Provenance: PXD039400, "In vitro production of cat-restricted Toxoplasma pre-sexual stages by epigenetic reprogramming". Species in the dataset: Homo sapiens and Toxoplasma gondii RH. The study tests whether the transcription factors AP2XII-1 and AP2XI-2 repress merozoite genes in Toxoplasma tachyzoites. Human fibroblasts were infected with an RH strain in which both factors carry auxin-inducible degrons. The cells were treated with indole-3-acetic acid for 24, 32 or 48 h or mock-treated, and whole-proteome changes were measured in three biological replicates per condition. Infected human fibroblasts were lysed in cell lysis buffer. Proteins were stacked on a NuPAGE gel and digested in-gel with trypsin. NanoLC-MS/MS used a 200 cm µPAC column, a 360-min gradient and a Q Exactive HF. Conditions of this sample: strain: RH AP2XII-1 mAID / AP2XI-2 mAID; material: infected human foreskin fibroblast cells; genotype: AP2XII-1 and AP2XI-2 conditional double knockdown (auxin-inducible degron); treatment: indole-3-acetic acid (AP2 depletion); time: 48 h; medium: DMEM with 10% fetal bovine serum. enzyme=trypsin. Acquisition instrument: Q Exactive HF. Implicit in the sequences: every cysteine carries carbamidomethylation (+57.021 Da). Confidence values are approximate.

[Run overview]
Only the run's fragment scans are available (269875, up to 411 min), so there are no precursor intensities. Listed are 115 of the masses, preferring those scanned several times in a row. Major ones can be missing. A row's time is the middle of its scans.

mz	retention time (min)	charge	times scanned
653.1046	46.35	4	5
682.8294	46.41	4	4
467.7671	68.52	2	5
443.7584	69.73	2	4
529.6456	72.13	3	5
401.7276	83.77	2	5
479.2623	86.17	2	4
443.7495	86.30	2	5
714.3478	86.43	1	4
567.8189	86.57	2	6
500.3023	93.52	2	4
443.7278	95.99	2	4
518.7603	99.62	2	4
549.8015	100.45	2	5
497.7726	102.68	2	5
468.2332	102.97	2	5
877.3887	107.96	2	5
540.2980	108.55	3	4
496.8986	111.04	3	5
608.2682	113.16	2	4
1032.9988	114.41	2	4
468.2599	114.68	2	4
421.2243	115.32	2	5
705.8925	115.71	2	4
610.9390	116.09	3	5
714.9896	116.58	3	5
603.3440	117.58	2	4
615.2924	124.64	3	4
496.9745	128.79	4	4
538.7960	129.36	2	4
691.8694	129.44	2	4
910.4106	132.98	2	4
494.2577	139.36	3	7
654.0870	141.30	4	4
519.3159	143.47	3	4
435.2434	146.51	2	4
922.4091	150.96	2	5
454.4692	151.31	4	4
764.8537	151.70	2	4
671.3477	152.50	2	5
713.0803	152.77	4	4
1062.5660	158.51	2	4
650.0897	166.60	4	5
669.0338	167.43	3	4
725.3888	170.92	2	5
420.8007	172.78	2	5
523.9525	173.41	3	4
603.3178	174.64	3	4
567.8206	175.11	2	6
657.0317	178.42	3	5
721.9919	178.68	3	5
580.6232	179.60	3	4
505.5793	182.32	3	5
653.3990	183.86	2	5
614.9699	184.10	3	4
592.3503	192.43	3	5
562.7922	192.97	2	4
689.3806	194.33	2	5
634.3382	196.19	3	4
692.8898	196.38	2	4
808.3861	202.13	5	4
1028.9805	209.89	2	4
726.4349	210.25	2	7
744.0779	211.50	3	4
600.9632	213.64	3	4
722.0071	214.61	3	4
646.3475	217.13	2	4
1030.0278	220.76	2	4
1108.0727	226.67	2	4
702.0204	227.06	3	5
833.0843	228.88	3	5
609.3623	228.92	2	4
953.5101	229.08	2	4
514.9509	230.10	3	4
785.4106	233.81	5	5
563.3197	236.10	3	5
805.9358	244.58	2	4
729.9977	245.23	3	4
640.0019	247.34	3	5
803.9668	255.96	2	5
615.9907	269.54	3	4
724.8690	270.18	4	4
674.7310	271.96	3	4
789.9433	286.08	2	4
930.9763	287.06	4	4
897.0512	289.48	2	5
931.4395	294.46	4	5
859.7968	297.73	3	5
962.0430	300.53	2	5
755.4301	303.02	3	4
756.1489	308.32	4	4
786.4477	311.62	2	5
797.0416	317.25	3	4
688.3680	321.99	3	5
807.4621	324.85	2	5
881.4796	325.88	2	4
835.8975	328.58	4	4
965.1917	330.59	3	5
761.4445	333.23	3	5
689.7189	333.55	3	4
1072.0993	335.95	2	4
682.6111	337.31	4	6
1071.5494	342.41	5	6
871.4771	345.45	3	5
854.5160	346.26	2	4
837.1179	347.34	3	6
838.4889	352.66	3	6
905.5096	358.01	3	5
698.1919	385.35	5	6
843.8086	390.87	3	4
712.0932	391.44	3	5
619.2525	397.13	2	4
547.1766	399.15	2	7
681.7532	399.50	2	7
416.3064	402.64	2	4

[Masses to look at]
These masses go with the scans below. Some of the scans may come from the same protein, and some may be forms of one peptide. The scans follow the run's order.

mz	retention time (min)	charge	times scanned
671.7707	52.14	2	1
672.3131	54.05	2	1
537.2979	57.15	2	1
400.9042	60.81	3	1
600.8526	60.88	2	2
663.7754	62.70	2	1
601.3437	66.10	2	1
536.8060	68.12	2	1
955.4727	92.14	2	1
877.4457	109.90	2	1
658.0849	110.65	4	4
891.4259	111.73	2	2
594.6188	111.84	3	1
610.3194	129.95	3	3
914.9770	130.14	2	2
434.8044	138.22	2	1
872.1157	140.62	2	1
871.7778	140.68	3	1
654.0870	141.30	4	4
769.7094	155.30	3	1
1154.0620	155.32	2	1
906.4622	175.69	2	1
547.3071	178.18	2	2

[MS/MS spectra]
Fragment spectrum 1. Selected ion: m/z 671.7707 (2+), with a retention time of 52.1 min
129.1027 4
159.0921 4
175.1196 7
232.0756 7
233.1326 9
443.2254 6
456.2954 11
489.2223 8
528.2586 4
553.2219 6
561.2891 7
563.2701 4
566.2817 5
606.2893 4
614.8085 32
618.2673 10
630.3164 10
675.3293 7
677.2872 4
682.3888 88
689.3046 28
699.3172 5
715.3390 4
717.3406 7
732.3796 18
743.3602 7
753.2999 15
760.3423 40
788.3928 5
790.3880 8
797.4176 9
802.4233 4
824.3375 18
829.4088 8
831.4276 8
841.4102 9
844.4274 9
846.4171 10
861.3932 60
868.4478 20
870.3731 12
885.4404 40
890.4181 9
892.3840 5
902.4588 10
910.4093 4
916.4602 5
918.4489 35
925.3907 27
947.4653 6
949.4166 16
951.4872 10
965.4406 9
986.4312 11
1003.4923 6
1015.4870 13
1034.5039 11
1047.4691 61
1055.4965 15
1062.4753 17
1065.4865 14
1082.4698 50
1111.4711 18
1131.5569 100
Call: ACWTAAEACM(+15.99)R 0.90
Peak assignments: W immonium (159.0921); y1 (175.1196); b2 (232.0756); y4-CH4SO (489.2223); y4 (553.2219); y5-CH4SO (618.2673); y6-CH4SO (689.3046); y6 (753.2999); y7-CH4SO (760.3423); y7 (824.3375); y8-CH4SO (861.3932); y8 (925.3907); y9-CH4SO (1047.4691); y9 (1111.4711)

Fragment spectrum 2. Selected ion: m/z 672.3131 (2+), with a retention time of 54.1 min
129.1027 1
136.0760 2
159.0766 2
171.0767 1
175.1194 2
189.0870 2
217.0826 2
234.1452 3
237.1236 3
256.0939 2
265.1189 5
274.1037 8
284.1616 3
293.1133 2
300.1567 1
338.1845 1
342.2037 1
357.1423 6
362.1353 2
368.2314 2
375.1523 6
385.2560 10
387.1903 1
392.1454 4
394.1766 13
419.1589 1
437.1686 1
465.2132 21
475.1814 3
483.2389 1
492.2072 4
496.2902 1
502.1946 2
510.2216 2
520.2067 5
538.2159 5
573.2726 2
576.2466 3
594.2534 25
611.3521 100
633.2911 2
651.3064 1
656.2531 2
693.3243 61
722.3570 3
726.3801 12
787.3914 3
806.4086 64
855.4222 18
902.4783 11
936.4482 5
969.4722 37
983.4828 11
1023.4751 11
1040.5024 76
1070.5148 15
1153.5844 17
Call: TGDTYIVEACSK 0.99
Peak assignments: y1-H2O (129.1027); Y immonium (136.0760); b2 (159.0766); internal DT-CO (189.0870); internal DT (217.0826); y2 (234.1452); internal TY-CO (237.1236); b3-H2O (256.0939); internal TY (265.1189); b3 (274.1037); internal VEA (300.1567); internal IVE (342.2037); b4-H2O (357.1423); b4 (375.1523); y3 (394.1766); internal GDTY (437.1686); y4 (465.2132); a5 (510.2216); b5-H2O (520.2067); b5 (538.2159); y5-H2O (576.2466); y5 (594.2534); b6-H2O (633.2911); y6 (693.3243); y7 (806.4086); y8 (969.4722); y9 (1070.5148)

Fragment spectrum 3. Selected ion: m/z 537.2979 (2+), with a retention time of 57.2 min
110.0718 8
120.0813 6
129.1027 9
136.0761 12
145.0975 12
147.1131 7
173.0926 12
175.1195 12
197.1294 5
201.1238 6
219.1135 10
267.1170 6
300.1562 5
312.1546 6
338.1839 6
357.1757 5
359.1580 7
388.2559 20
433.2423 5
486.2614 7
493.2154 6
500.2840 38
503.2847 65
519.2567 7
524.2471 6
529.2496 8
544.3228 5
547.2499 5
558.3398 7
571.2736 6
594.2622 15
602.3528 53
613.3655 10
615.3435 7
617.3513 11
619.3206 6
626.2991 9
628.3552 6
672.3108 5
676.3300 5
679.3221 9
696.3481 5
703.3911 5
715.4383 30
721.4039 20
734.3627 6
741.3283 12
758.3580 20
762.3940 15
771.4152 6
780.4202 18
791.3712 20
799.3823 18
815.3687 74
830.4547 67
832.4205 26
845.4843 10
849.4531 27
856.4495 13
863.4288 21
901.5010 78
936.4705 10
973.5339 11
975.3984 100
Call: TAADIVN(+0.98)GALK 0.99
Peak assignments: y1-H2O (129.1027); a2 (145.0975); y1 (147.1131); b2 (173.0926); internal ADI (300.1562); internal N(+0.98)GAL (357.1757); b4 (359.1580); y4 (388.2559); y5-NH3 (486.2614); y5 (503.2847); y6 (602.3528); y7 (715.4383); y8 (830.4547); y9 (901.5010)

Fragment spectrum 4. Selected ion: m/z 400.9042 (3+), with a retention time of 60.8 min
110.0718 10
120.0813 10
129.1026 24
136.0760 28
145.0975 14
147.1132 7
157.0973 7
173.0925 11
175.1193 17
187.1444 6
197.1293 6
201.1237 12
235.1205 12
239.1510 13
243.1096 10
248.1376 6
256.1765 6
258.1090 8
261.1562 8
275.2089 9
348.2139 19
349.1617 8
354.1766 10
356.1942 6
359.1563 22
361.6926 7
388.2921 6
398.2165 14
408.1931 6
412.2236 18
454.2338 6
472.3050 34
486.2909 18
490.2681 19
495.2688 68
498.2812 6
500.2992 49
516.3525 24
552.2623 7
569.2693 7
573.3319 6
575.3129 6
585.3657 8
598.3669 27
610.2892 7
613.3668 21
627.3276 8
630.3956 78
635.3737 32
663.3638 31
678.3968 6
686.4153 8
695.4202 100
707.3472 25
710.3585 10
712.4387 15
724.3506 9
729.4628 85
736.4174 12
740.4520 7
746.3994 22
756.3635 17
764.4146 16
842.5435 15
Relative to scan 3, this peptide measures about 127.11 Da heavier. Shared peaks include that scan's b2, b4 and y1. Shifted by that mass: that scan's y5 to 630.3956 (y6 here), y6 to 729.4628 (y7 here), y7 to 842.5435 (y8 here).
Call: TAADIVNGALKK 0.99
Peak assignments: y1-H2O (129.1026); a2 (145.0975); y1 (147.1132); b2 (173.0925); internal NGA (243.1096); internal AAD (258.1090); y2 (275.2089); internal NGAL (356.1942); b4 (359.1563); y3 (388.2921); b5-H2O (454.2338); y5 (516.3525); y6-NH3 (613.3668); y6 (630.3956); y7-NH3 (712.4387); y7 (729.4628); y8 (842.5435)
Probable second peptide in the scan: VRPFYTMPDPHNK [z=4] - b2 (256.1765); y2 (261.1562); y3 (398.2165); y4 (495.2688); b4 (500.2992); b5 (663.3638); y6 (707.3472); b6 (764.4146)

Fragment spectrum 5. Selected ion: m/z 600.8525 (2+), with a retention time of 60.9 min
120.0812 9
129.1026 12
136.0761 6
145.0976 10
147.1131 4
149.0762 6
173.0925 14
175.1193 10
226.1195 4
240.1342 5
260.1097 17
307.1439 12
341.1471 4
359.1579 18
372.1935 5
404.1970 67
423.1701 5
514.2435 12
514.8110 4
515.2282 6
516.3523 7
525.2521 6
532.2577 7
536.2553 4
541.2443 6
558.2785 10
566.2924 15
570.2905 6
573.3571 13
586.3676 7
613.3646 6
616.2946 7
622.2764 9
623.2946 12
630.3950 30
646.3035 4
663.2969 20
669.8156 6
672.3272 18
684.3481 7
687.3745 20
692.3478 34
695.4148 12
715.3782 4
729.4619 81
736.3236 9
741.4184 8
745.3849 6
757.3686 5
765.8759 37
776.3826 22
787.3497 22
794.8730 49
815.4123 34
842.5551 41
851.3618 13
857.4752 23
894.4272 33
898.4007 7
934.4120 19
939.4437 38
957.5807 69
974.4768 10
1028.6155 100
The same neutral mass as scan 4, in a different charge state and at about the same time. Recurring here: that scan's b2, b4, y1, y5, y6, y7 and y8.
Call: TAADIVNGALKK 0.99
Peak assignments: y1-H2O (129.1026); a2 (145.0976); y1 (147.1131); b2 (173.0925); b3-H2O (226.1195); b4-H2O (341.1471); b4 (359.1579); y10 2+ (514.8110); y5 (516.3523); y6-NH3 (613.3646); y6 (630.3950); y7 (729.4619); y8 (842.5551); y9 (957.5807); y10 (1028.6155)

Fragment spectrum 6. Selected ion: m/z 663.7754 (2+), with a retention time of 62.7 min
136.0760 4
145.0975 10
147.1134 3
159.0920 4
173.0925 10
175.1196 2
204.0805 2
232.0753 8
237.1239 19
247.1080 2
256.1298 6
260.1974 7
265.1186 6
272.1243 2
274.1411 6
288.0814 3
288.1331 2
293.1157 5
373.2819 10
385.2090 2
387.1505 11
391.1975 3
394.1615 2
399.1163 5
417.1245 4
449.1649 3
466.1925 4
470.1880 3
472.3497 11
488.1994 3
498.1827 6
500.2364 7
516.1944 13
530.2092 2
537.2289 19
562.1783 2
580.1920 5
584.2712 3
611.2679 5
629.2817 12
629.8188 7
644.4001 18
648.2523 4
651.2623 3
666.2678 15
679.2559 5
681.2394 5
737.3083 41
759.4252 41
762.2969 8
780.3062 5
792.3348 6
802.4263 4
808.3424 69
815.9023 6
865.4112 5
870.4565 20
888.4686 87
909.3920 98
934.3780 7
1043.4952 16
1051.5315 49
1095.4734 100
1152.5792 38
Against scan 1, the neutral mass is about 15.99 Da lighter. The peaks in common include scan 1's b2 and y1. Moved by the same mass: scan 1's y4 to 537.2289, y6 to 737.3083, y7 to 808.3424, y8 to 909.3920, y9 to 1095.4734.
Call: ACWTAAEACMR 0.99
Peak assignments: W immonium (159.0920); y1 (175.1196); a2 (204.0805); b2 (232.0753); internal AAE (272.1243); internal WT (288.1331); y3-NH3 (449.1649); y3 (466.1925); y4 (537.2289); y5 (666.2678); y6 (737.3083); y7 (808.3424); y8 (909.3920); y9 (1095.4734)
Probable second peptide in the scan: TATYEDGDVIIK [z=2] - y1 (147.1134); b2 (173.0925); y2 (260.1974); b3 (274.1411); y3 (373.2819); y4 (472.3497); y6 (644.4001); y7 (759.4252); y8 (888.4686); y9 (1051.5315); y10 (1152.5792)

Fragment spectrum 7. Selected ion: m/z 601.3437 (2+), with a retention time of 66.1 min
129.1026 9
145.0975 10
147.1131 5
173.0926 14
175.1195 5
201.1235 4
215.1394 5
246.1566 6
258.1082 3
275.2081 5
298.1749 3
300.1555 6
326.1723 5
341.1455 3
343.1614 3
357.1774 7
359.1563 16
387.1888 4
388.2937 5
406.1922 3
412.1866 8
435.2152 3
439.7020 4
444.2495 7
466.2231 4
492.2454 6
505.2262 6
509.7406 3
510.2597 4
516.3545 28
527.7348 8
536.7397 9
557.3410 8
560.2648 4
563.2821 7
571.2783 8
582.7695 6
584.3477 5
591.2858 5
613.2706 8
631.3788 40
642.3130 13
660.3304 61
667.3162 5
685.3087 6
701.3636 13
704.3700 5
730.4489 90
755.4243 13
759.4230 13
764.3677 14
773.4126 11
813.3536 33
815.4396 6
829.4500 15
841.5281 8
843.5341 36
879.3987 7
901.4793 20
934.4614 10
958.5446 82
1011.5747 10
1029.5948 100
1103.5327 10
Relative to scan 4, this peptide measures about 0.98 Da heavier. The peaks in common include scan 4's b2, b4, y1, y2, y3 and y5. Shifted by that mass: scan 4's y6 to 631.3788, y7 to 730.4489, y8 to 843.5341.
Call: TAADIVN(+0.98)GALKK 0.99
Peak assignments: y1-H2O (129.1026); a2 (145.0975); y1 (147.1131); b2 (173.0926); internal AAD (258.1082); y2 (275.2081); internal ADI (300.1555); b4-H2O (341.1455); internal VN(+0.98)GA (343.1614); internal N(+0.98)GAL (357.1774); b4 (359.1563); y3 (388.2937); y5 (516.3545); y6 (631.3788); y7 (730.4489); y8 (843.5341); y10-H2O (1011.5747); y10 (1029.5948)

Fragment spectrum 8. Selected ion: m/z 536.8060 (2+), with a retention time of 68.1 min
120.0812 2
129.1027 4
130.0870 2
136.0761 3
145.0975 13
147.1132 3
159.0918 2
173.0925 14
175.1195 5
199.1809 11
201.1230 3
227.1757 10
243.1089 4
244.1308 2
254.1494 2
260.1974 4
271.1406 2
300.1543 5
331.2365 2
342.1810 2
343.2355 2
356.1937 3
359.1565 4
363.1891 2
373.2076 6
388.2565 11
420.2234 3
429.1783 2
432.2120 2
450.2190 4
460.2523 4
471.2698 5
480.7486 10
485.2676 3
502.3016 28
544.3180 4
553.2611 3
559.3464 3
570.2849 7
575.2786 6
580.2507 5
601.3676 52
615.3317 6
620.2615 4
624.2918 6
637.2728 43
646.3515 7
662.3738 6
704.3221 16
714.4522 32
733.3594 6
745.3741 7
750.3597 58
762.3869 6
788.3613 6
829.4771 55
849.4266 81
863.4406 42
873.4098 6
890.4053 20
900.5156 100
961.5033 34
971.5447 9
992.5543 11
Against scan 3, the neutral mass is about 0.98 Da lighter. Recurring here: that scan's b2, b4, y1 and y4. Moved by the same mass: that scan's y5 to 502.3016, y6 to 601.3676, y7 to 714.4522, y8 to 829.4771, y9 to 900.5156.
Call: TAADIVNGALK 0.99
Peak assignments: y1-H2O (129.1027); y1-NH3 (130.0870); a2 (145.0975); y1 (147.1132); b2 (173.0925); internal NGA (243.1089); b3 (244.1308); y2 (260.1974); internal VNG (271.1406); internal ADI (300.1543); y3 (331.2365); internal NGAL (356.1937); b4 (359.1565); y4 (388.2565); y5-NH3 (485.2676); y5 (502.3016); y6 (601.3676); y7 (714.4522); y8 (829.4771); y9 (900.5156); y10 (971.5447)

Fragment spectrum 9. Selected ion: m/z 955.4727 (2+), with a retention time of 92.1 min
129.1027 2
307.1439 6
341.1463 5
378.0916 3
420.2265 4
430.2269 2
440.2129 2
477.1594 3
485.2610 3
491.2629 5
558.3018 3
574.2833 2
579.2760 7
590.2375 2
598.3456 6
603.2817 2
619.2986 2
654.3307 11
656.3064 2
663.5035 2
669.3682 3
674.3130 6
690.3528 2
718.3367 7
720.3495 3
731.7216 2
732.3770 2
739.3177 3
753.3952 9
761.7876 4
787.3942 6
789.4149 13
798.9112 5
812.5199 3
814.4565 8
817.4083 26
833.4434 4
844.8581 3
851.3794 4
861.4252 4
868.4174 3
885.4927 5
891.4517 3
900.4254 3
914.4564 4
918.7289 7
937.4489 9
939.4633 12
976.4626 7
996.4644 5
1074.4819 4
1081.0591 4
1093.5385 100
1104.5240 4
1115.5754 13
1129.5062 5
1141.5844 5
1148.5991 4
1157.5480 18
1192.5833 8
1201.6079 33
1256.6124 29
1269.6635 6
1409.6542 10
Call: KVICGCVPGADVYALCK 0.99
Peak assignments: y1-H2O (129.1027); y2 (307.1439); internal PGAD (341.1463); internal CGC (378.0916); y3 (420.2265); internal PGADV (440.2129); internal CGCV (477.1594); y4 (491.2629); b5 (558.3018); b11 2+ (579.2760); y5 (654.3307); b6 (718.3367); y6 (753.3952); a7 (789.4149); b7 (817.4083); y7 (868.4174); b8 (914.4564); y8 (939.4633); y9 (996.4644); y10 (1093.5385); b11 (1157.5480); y11 (1192.5833); b12 (1256.6124); y13 (1409.6542)

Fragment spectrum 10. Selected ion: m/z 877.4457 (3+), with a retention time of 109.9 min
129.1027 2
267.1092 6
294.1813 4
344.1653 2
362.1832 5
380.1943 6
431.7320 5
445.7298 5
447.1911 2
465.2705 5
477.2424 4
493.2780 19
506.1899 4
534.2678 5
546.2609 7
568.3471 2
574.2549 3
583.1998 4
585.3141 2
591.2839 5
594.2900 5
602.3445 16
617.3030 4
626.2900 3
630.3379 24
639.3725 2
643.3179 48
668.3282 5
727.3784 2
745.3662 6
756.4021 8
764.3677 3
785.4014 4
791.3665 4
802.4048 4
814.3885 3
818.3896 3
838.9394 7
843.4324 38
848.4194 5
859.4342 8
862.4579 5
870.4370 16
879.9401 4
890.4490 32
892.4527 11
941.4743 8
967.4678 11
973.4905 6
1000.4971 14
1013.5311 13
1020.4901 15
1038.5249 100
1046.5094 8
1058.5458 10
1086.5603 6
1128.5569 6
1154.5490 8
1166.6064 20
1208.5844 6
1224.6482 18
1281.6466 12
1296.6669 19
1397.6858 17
Call: HELLHPYPVM(+15.99)TEKPGEYVAQFK selected as M+1 0.99
Peak assignments: y1-H2O (129.1027); b2 (267.1092); y2 (294.1813); internal PVM(+15.99) (344.1653); b3-H2O (362.1832); b3 (380.1943); b7 2+ (445.7298); internal PGEY (447.1911); b4 (493.2780); internal PVM(+15.99)TE (574.2549); a5 (602.3445); b10 2+ (617.3030); b5 (630.3379); b6 (727.3784); a7 (862.4579); y15 2+ (870.4370); b7 (890.4490); y8 (941.4743); y17 2+ (1000.4971); y9 (1038.5249); b9 (1086.5603); y10 (1166.6064)

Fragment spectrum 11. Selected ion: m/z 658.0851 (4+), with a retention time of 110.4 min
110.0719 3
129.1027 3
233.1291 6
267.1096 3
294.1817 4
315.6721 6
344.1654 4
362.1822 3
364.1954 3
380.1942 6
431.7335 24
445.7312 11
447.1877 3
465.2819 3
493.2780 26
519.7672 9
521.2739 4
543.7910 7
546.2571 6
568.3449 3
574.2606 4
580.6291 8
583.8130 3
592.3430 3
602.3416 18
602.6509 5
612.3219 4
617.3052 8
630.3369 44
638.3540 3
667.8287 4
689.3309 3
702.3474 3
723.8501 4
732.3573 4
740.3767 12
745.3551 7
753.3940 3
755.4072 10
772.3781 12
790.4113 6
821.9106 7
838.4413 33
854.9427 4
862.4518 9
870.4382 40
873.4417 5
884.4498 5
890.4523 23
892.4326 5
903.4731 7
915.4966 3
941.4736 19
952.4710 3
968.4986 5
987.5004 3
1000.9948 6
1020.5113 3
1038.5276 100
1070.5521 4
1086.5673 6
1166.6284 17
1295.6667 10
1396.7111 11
Call: HELLHPYPVM(+15.99)TEKPGEYVAQFK 0.99
Peak assignments: H immonium (110.0719); y1-H2O (129.1027); b2 (267.1096); y2 (294.1817); b5 2+ (315.6721); internal PVM(+15.99) (344.1654); b3-H2O (362.1822); b6 2+ (364.1954); b3 (380.1942); b7 2+ (445.7312); internal PGEY (447.1877); a4 (465.2819); b4 (493.2780); y9 2+ (519.7672); b9 2+ (543.7910); internal PGEYV (546.2571); y15 3+ (580.6291); y10 2+ (583.8130); y5 (592.3430); a5 (602.3416); b5-H2O (612.3219); b10 2+ (617.3052); b5 (630.3369); b11 2+ (667.8287); internal PVM(+15.99)TEK (702.3474); b12 2+ (732.3573); y13-CH4SO 2+ (740.3767); y6 (755.4072); y13 2+ (772.3781); y14 2+ (821.9106); y15-CH4SO 2+ (838.4413); y15 2+ (870.4382); b15 2+ (873.4417); y7 (884.4498); b7 (890.4523); y8 (941.4736); b8 (987.5004); y9-H2O (1020.5113); y9 (1038.5276); b9 (1086.5673); y10 (1166.6284); y11 (1295.6667); y12 (1396.7111)

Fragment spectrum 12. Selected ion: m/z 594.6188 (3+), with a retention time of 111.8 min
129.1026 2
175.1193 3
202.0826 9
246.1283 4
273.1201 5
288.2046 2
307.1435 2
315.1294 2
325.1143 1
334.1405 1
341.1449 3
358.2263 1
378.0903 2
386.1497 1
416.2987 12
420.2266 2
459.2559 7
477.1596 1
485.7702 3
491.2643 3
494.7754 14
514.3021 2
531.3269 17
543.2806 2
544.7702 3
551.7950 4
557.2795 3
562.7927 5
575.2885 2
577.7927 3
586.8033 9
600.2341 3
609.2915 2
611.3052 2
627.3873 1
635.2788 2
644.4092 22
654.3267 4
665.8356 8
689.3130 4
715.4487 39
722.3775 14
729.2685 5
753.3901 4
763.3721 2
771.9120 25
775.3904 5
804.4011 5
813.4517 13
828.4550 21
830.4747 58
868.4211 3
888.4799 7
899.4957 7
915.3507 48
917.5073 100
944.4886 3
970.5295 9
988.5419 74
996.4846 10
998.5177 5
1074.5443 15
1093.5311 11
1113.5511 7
Compared with scan 9, the neutral mass is about 128.10 Da lighter. The peaks in common include that scan's y2, y3, y4, y5, y6, y7, y9 and y10. Moved by the same mass: scan 9's b7 to 689.3130 (b6 here).
Call: VICGCVPGADVYALCK 0.90
Peak assignments: y1-H2O (129.1026); y2 (307.1435); y3 (420.2266); y4 (491.2643); y5 (654.3267); b6 (689.3130); y6 (753.3901); y7 (868.4211); y9 (996.4846); y10 (1093.5311)

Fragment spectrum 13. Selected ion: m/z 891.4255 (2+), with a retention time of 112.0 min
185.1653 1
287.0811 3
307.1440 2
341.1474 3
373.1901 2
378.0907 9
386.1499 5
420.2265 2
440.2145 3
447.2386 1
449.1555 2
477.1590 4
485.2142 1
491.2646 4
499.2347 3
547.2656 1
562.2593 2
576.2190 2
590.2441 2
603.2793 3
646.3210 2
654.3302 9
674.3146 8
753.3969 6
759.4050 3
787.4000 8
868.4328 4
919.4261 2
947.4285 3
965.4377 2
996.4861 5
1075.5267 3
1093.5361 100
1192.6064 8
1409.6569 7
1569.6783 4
The same neutral mass as scan 12, in a different charge state and at about the same time. Shared peaks include that scan's y2, y3, y4, y5, y6, y7, y9 and y10.
Call: VICGCVPGADVYALCK 0.99
Peak assignments: a2 (185.1653); y2 (307.1440); internal PGAD (341.1474); b3 (373.1901); internal CGC (378.0907); y3 (420.2265); internal PGADV (440.2145); internal CGCV (477.1590); y4 (491.2646); y10 2+ (547.2656); b5 (590.2441); internal PGADVY (603.2793); y5 (654.3302); y6 (753.3969); y7 (868.4328); y9 (996.4861); y10-H2O (1075.5267); y10 (1093.5361); y11 (1192.6064); y13 (1409.6569); y14 (1569.6783)

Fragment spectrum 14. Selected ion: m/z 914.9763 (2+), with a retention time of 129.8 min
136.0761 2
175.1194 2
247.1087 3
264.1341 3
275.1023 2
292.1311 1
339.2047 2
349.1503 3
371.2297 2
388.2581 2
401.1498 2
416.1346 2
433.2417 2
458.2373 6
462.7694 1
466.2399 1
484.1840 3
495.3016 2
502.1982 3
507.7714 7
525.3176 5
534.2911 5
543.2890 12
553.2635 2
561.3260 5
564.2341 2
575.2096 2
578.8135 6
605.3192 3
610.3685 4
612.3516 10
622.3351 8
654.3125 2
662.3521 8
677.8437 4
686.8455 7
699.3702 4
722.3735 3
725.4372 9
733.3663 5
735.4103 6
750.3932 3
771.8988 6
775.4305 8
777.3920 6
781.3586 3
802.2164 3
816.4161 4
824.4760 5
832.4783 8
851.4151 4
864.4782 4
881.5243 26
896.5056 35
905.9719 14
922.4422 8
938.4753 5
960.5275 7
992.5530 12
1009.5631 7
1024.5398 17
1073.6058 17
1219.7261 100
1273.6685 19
Call: QYGCTPLQGVLSHQLK 0.99
Peak assignments: Y immonium (136.0761); a2 (264.1341); b2-NH3 (275.1023); b2 (292.1311); internal PLQ (339.2047); b3 (349.1503); y3-NH3 (371.2297); y3 (388.2581); y4 (525.3176); y11 2+ (610.3685); y5 (612.3516); y6 (725.4372); y8 (881.5243); p-H2O 2+ (905.9719); y9-NH3 (992.5530); y11 (1219.7261)
Probable second peptide in the scan: HRPVAPPCVAASEVAQGEILGATGGATK [z=3] - y5 (433.2417); y6 (534.2911); b5 (561.3260); y8 (662.3521); y9 (775.4305)

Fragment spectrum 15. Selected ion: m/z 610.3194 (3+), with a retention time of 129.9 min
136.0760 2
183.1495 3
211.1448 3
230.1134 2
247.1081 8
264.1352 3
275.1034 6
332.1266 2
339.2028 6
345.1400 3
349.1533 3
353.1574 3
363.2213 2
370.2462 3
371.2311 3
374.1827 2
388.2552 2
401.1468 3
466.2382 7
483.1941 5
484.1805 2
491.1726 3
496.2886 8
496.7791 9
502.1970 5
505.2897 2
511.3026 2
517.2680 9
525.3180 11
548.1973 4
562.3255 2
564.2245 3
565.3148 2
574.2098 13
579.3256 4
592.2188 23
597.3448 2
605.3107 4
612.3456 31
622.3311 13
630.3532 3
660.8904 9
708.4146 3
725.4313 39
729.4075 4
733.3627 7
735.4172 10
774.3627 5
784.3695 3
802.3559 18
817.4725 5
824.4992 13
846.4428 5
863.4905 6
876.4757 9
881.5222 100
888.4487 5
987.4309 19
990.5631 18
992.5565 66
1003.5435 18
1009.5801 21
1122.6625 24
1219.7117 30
The same neutral mass as scan 14, in a different charge state and at about the same time. The peaks in common include that scan's b3, y3, y4, y5, y6, y8 and y11.
Call: QYGCTPLQGVLSHQLK 0.99
Peak assignments: Y immonium (136.0760); internal PL-CO (183.1495); internal PL (211.1448); a2 (264.1352); b2-NH3 (275.1034); b3-NH3 (332.1266); internal PLQ (339.2028); b3 (349.1533); internal SHQ (353.1574); y6 2+ (363.2213); y3-H2O (370.2462); y3-NH3 (371.2311); y3 (388.2552); internal LSHQ (466.2382); b4-H2O (491.1726); y9-H2O 2+ (496.2886); y9-NH3 2+ (496.7791); y9 2+ (505.2897); y4 (525.3180); b5-H2O (592.2188); y5 (612.3456); y12 2+ (660.8904); y6-NH3 (708.4146); y6 (725.4313); b7-H2O (802.3559); y7 (824.4992); y8 (881.5222); b9-H2O (987.4309); y9-NH3 (992.5565); y9 (1009.5801); y10 (1122.6625); y11 (1219.7117)

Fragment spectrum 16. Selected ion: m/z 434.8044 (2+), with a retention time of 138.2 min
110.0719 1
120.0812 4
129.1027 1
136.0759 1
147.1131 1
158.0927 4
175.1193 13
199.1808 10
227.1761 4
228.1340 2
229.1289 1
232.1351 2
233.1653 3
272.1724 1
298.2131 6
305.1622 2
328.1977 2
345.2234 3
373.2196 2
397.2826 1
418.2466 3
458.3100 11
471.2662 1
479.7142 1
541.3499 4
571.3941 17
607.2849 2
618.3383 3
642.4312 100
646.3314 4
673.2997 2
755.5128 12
Call: LIALLVAR 0.99
Peak assignments: y1-NH3 (158.0927); y1 (175.1193); a2 (199.1808); b2 (227.1761); y2-NH3 (229.1289); b3 (298.2131); y3-NH3 (328.1977); y3 (345.2234); internal ALLV (397.2826); y4 (458.3100); y5 (571.3941); y6 (642.4312); y7 (755.5128)

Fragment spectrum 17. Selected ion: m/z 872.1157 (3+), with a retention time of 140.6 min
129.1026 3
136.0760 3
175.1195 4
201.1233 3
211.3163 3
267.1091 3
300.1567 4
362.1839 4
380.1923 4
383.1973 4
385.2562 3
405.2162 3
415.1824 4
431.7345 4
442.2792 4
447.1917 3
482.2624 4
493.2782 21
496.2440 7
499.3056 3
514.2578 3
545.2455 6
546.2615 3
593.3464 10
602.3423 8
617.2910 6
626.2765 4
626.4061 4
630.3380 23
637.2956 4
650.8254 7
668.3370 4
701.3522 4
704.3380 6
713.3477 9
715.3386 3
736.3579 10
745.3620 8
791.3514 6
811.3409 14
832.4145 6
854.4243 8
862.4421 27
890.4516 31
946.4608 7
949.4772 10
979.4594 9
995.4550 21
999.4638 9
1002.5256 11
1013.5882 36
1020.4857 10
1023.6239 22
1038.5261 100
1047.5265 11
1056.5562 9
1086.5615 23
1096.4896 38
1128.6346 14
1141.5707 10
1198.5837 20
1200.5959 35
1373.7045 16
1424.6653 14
Call: HELLHPYPVMTEKPGEYVAQFK selected as M+1 0.90
Peak assignments: y1-H2O (129.1026); Y immonium (136.0760); b2 (267.1091); b3-H2O (362.1839); b3 (380.1923); y3-NH3 (405.2162); b4 (493.2782); a5 (602.3423); internal PGEYVA (617.2910); b5 (630.3380); b11-H2O 2+ (650.8254); y15 2+ (862.4421); b7 (890.4516); y9 (1038.5261); b9 (1086.5615)

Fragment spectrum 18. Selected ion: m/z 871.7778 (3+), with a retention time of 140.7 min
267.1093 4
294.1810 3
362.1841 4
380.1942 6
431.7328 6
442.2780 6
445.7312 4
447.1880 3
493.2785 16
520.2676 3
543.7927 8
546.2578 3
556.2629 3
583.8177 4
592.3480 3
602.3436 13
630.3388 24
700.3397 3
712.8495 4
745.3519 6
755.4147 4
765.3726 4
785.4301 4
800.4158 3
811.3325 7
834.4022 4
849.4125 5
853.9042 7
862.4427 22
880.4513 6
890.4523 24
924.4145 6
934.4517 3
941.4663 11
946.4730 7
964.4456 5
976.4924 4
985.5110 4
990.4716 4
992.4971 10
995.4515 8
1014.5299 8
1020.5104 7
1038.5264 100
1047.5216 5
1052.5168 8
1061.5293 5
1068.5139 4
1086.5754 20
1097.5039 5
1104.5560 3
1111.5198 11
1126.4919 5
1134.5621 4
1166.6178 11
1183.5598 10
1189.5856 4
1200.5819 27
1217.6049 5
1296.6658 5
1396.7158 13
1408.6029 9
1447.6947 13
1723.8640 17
Relative to scan 11, the neutral mass is about 16.00 Da lighter. Shared peaks include that scan's y2, y5, y6, y8, y9, y10, y10 2+ and y12. Moved by the same mass, divided by the ion's charge: that scan's y15 2+ to 862.4427.
Call: HELLHPYPVMTEKPGEYVAQFK 0.99
Peak assignments: b2 (267.1093); y2 (294.1810); b3-H2O (362.1841); b3 (380.1942); b7 2+ (445.7312); internal PGEY (447.1880); b4 (493.2785); b9 2+ (543.7927); internal PGEYV (546.2578); y10 2+ (583.8177); y5 (592.3480); a5 (602.3436); b5 (630.3388); y6 (755.4147); y15 2+ (862.4427); b7 (890.4523); y8 (941.4663); y17 2+ (992.4971); y9-H2O (1020.5104); y9 (1038.5264); b18-NH3 2+ (1052.5168); b9 (1086.5754); y10 (1166.6178); b10 (1217.6049); y12 (1396.7158); b12 (1447.6947); y15 (1723.8640)

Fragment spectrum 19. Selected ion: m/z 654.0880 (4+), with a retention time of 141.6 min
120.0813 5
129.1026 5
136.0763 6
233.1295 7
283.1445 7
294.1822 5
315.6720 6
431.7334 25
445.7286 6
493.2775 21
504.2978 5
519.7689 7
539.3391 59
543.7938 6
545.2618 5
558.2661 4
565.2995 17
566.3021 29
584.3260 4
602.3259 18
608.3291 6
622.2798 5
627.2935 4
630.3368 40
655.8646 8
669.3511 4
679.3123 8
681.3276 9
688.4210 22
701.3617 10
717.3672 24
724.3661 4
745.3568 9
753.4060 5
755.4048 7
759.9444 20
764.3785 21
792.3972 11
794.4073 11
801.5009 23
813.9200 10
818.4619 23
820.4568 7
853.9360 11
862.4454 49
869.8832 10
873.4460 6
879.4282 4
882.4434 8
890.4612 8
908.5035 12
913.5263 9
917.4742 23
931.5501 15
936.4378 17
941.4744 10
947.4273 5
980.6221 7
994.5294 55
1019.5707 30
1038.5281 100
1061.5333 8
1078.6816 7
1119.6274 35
The same neutral mass as scan 18, in a different charge state. Recurring here: scan 18's b7, b7 2+, b9 2+, y2, y6, y8, y9 and y15 2+.
Call: HELLHPYPVMTEKPGEYVAQFK 0.90
Peak assignments: F immonium (120.0813); y1-H2O (129.1026); Y immonium (136.0763); y2 (294.1822); b5 2+ (315.6720); b7 2+ (445.7286); b4 (493.2775); y9 2+ (519.7689); b9 2+ (543.7938); b5 (630.3368); b12 2+ (724.3661); y6 (755.4048); y13 2+ (764.3785); y14 2+ (813.9200); y15-NH3 2+ (853.9360); y15 2+ (862.4454); b7 (890.4612); y8 (941.4744); y9 (1038.5281)

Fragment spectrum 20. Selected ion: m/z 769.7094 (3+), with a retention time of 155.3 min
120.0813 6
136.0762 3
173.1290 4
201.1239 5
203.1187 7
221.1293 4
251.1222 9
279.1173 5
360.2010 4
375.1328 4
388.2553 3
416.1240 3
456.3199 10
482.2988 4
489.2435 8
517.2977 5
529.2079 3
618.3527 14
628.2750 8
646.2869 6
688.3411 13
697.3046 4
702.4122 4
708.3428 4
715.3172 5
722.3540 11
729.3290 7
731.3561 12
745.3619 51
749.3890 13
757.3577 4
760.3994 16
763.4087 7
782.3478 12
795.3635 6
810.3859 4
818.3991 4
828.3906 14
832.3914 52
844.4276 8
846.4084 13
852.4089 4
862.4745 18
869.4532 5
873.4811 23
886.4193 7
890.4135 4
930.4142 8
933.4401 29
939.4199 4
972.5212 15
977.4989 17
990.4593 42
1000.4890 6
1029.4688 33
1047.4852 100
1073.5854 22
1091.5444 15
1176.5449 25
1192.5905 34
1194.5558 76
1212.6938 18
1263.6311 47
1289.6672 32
Call: TVVCDASLPGIFGGTSGAQEQGR 0.99
Peak assignments: F immonium (120.0813); a2 (173.1290); b2 (201.1239); y3 (360.2010); internal VCD (375.1328); y4 (489.2435); b6-H2O (628.2750); b6 (646.2869); y6 (688.3411); b7-H2O (715.3172); y15-H2O 2+ (722.3540); y15 2+ (731.3561); y7 (745.3619); b8-H2O (828.3906); y8 (832.3914); b8 (846.4084); y9 (933.4401); y10 (990.4593); b10 (1000.4890); y11-H2O (1029.4688); y11 (1047.4852); y12-H2O (1176.5449); y12 (1194.5558)

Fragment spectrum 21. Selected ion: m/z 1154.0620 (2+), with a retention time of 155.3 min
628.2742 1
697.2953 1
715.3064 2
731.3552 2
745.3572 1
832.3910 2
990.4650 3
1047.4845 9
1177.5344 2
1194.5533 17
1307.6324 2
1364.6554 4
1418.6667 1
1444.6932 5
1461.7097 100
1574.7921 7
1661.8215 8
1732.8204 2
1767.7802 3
Same neutral mass as scan 20, at another charge and at about the same time. Shared peaks include that scan's y7, y8, y10, y11, y12 and y15 2+.
Call: TVVCDASLPGIFGGTSGAQEQGR 0.90
Peak assignments: b6-H2O (628.2742); b7-H2O (715.3064); y15 2+ (731.3552); y7 (745.3572); y8 (832.3910); y10 (990.4650); y11 (1047.4845); y12-NH3 (1177.5344); y12 (1194.5533); y13 (1307.6324); y14 (1364.6554); y15-NH3 (1444.6932); y15 (1461.7097); y16 (1574.7921); y17 (1661.8215)

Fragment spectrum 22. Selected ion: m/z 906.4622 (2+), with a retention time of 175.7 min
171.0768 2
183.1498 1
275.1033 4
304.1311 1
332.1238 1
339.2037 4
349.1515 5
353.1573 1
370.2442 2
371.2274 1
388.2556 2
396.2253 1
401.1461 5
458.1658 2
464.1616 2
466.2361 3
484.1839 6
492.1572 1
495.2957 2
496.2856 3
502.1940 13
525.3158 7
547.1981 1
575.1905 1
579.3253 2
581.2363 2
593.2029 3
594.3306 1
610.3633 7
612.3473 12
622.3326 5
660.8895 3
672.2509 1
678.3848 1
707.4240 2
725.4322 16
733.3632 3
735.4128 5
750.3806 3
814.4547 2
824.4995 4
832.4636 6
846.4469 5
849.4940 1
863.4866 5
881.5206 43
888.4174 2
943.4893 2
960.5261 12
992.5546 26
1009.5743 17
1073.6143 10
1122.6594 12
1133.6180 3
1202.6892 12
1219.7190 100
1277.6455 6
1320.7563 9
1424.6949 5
Against scan 15, this peptide measures about 17.03 Da lighter. The peaks in common include scan 15's y5, y6, y7, y8, y9, y10, y11 and y12 2+. Moved by the same mass: scan 15's b3 to 332.1238.
Call: (-17.03)-QYGCTPLQGVLSHQLK 0.99
Peak assignments: b2 (275.1033); a3 (304.1311); b3 (332.1238); internal PLQ (339.2037); internal SHQ (353.1573); y3-H2O (370.2442); y3-NH3 (371.2274); y3 (388.2556); internal PLQG (396.2253); a4 (464.1616); b4 (492.1572); internal PLQGV (495.2957); y9-H2O 2+ (496.2856); y4 (525.3158); b5-H2O (575.1905); b5 (593.2029); y5-H2O (594.3306); y11 2+ (610.3633); y5 (612.3473); y12 2+ (660.8895); b6-H2O (672.2509); y6-H2O (707.4240); y6 (725.4322); y7 (824.4995); y8 (881.5206); y9-NH3 (992.5546); y9 (1009.5743); y10 (1122.6594); y11-NH3 (1202.6892); y11 (1219.7190); y12 (1320.7563)

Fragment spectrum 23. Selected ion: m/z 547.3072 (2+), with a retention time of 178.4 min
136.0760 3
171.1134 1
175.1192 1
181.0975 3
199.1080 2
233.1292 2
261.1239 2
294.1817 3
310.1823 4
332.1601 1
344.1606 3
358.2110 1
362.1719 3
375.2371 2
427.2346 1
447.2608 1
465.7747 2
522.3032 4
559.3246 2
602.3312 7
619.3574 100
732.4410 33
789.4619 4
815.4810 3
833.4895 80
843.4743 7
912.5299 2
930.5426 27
Call: YPTLPFSLR 0.99
Peak assignments: Y immonium (136.0760); internal PT-CO (171.1134); y1 (175.1192); internal PT-H2O (181.0975); internal PT (199.1080); a2 (233.1292); b2 (261.1239); y5 2+ (310.1823); internal PFS (332.1601); b3-H2O (344.1606); y3-NH3 (358.2110); b3 (362.1719); y3 (375.2371); y8 2+ (465.7747); y4 (522.3032); y5-NH3 (602.3312); y5 (619.3574); y6 (732.4410); y7-H2O (815.4810); y7 (833.4895); y8-H2O (912.5299); y8 (930.5426)

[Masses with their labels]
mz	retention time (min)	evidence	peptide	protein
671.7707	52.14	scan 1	ACWTAAEACM(+15.99)R	Proliferation-associated protein 2G4, putative (B9QP72)
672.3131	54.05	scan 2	TGDTYIVEACSK	Proliferation-associated protein 2G4, putative (B9QP72)
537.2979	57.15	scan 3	TAADIVN(+0.98)GALK	Proliferation-associated protein 2G4, putative (B9QP72)
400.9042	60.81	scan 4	TAADIVNGALKK	Proliferation-associated protein 2G4, putative (B9QP72)
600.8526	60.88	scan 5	TAADIVNGALKK	Proliferation-associated protein 2G4, putative (B9QP72)
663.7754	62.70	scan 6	ACWTAAEACMR	Proliferation-associated protein 2G4, putative (B9QP72)
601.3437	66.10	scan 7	TAADIVN(+0.98)GALKK	Proliferation-associated protein 2G4, putative (B9QP72)
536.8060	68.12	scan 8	TAADIVNGALK	Proliferation-associated protein 2G4, putative (B9QP72)
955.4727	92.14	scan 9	KVICGCVPGADVYALCK	Proliferation-associated protein 2G4, putative (B9QP72)
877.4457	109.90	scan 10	HELLHPYPVM(+15.99)TEKPGEYVAQFK selected as M+1	Proliferation-associated protein 2G4, putative (B9QP72)
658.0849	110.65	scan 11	HELLHPYPVM(+15.99)TEKPGEYVAQFK	Proliferation-associated protein 2G4, putative (B9QP72)
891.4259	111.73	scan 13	VICGCVPGADVYALCK	Proliferation-associated protein 2G4, putative (B9QP72)
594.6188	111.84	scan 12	VICGCVPGADVYALCK	Proliferation-associated protein 2G4, putative (B9QP72)
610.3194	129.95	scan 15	QYGCTPLQGVLSHQLK	Proliferation-associated protein 2G4, putative (B9QP72)
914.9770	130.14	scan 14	QYGCTPLQGVLSHQLK	Proliferation-associated protein 2G4, putative (B9QP72)
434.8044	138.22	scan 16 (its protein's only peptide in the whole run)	LIALLVAR	Prenylated protein, putative (B6KVB3) (rests on one peptide)
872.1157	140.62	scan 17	HELLHPYPVMTEKPGEYVAQFK selected as M+1	Proliferation-associated protein 2G4, putative (B9QP72)
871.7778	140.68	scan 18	HELLHPYPVMTEKPGEYVAQFK	Proliferation-associated protein 2G4, putative (B9QP72)
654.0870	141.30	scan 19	HELLHPYPVMTEKPGEYVAQFK	Proliferation-associated protein 2G4, putative (B9QP72)
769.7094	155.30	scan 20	TVVCDASLPGIFGGTSGAQEQGR	Proliferation-associated protein 2G4, putative (B9QP72)
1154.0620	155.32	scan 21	TVVCDASLPGIFGGTSGAQEQGR	Proliferation-associated protein 2G4, putative (B9QP72)
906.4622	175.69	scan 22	(-17.03)-QYGCTPLQGVLSHQLK	Proliferation-associated protein 2G4, putative (B9QP72)
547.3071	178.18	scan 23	YPTLPFSLR	Proliferation-associated protein 2G4, putative (B9QP72)

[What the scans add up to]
- Scans 1, 2, 3, 4, 5, 6, 7, 8, 9, 10, 11, 12, 13, 14, 15, 17, 18, 19, 20, 21, 22 and 23: 10 peptides of Proliferation-associated protein 2G4, putative (BN1205_109470, B9QP72, Toxoplasma gondii). These scans cover residues 85-124, 191-213, 224-234, 255-270, 352-360 and 378-399 of its 462 residues.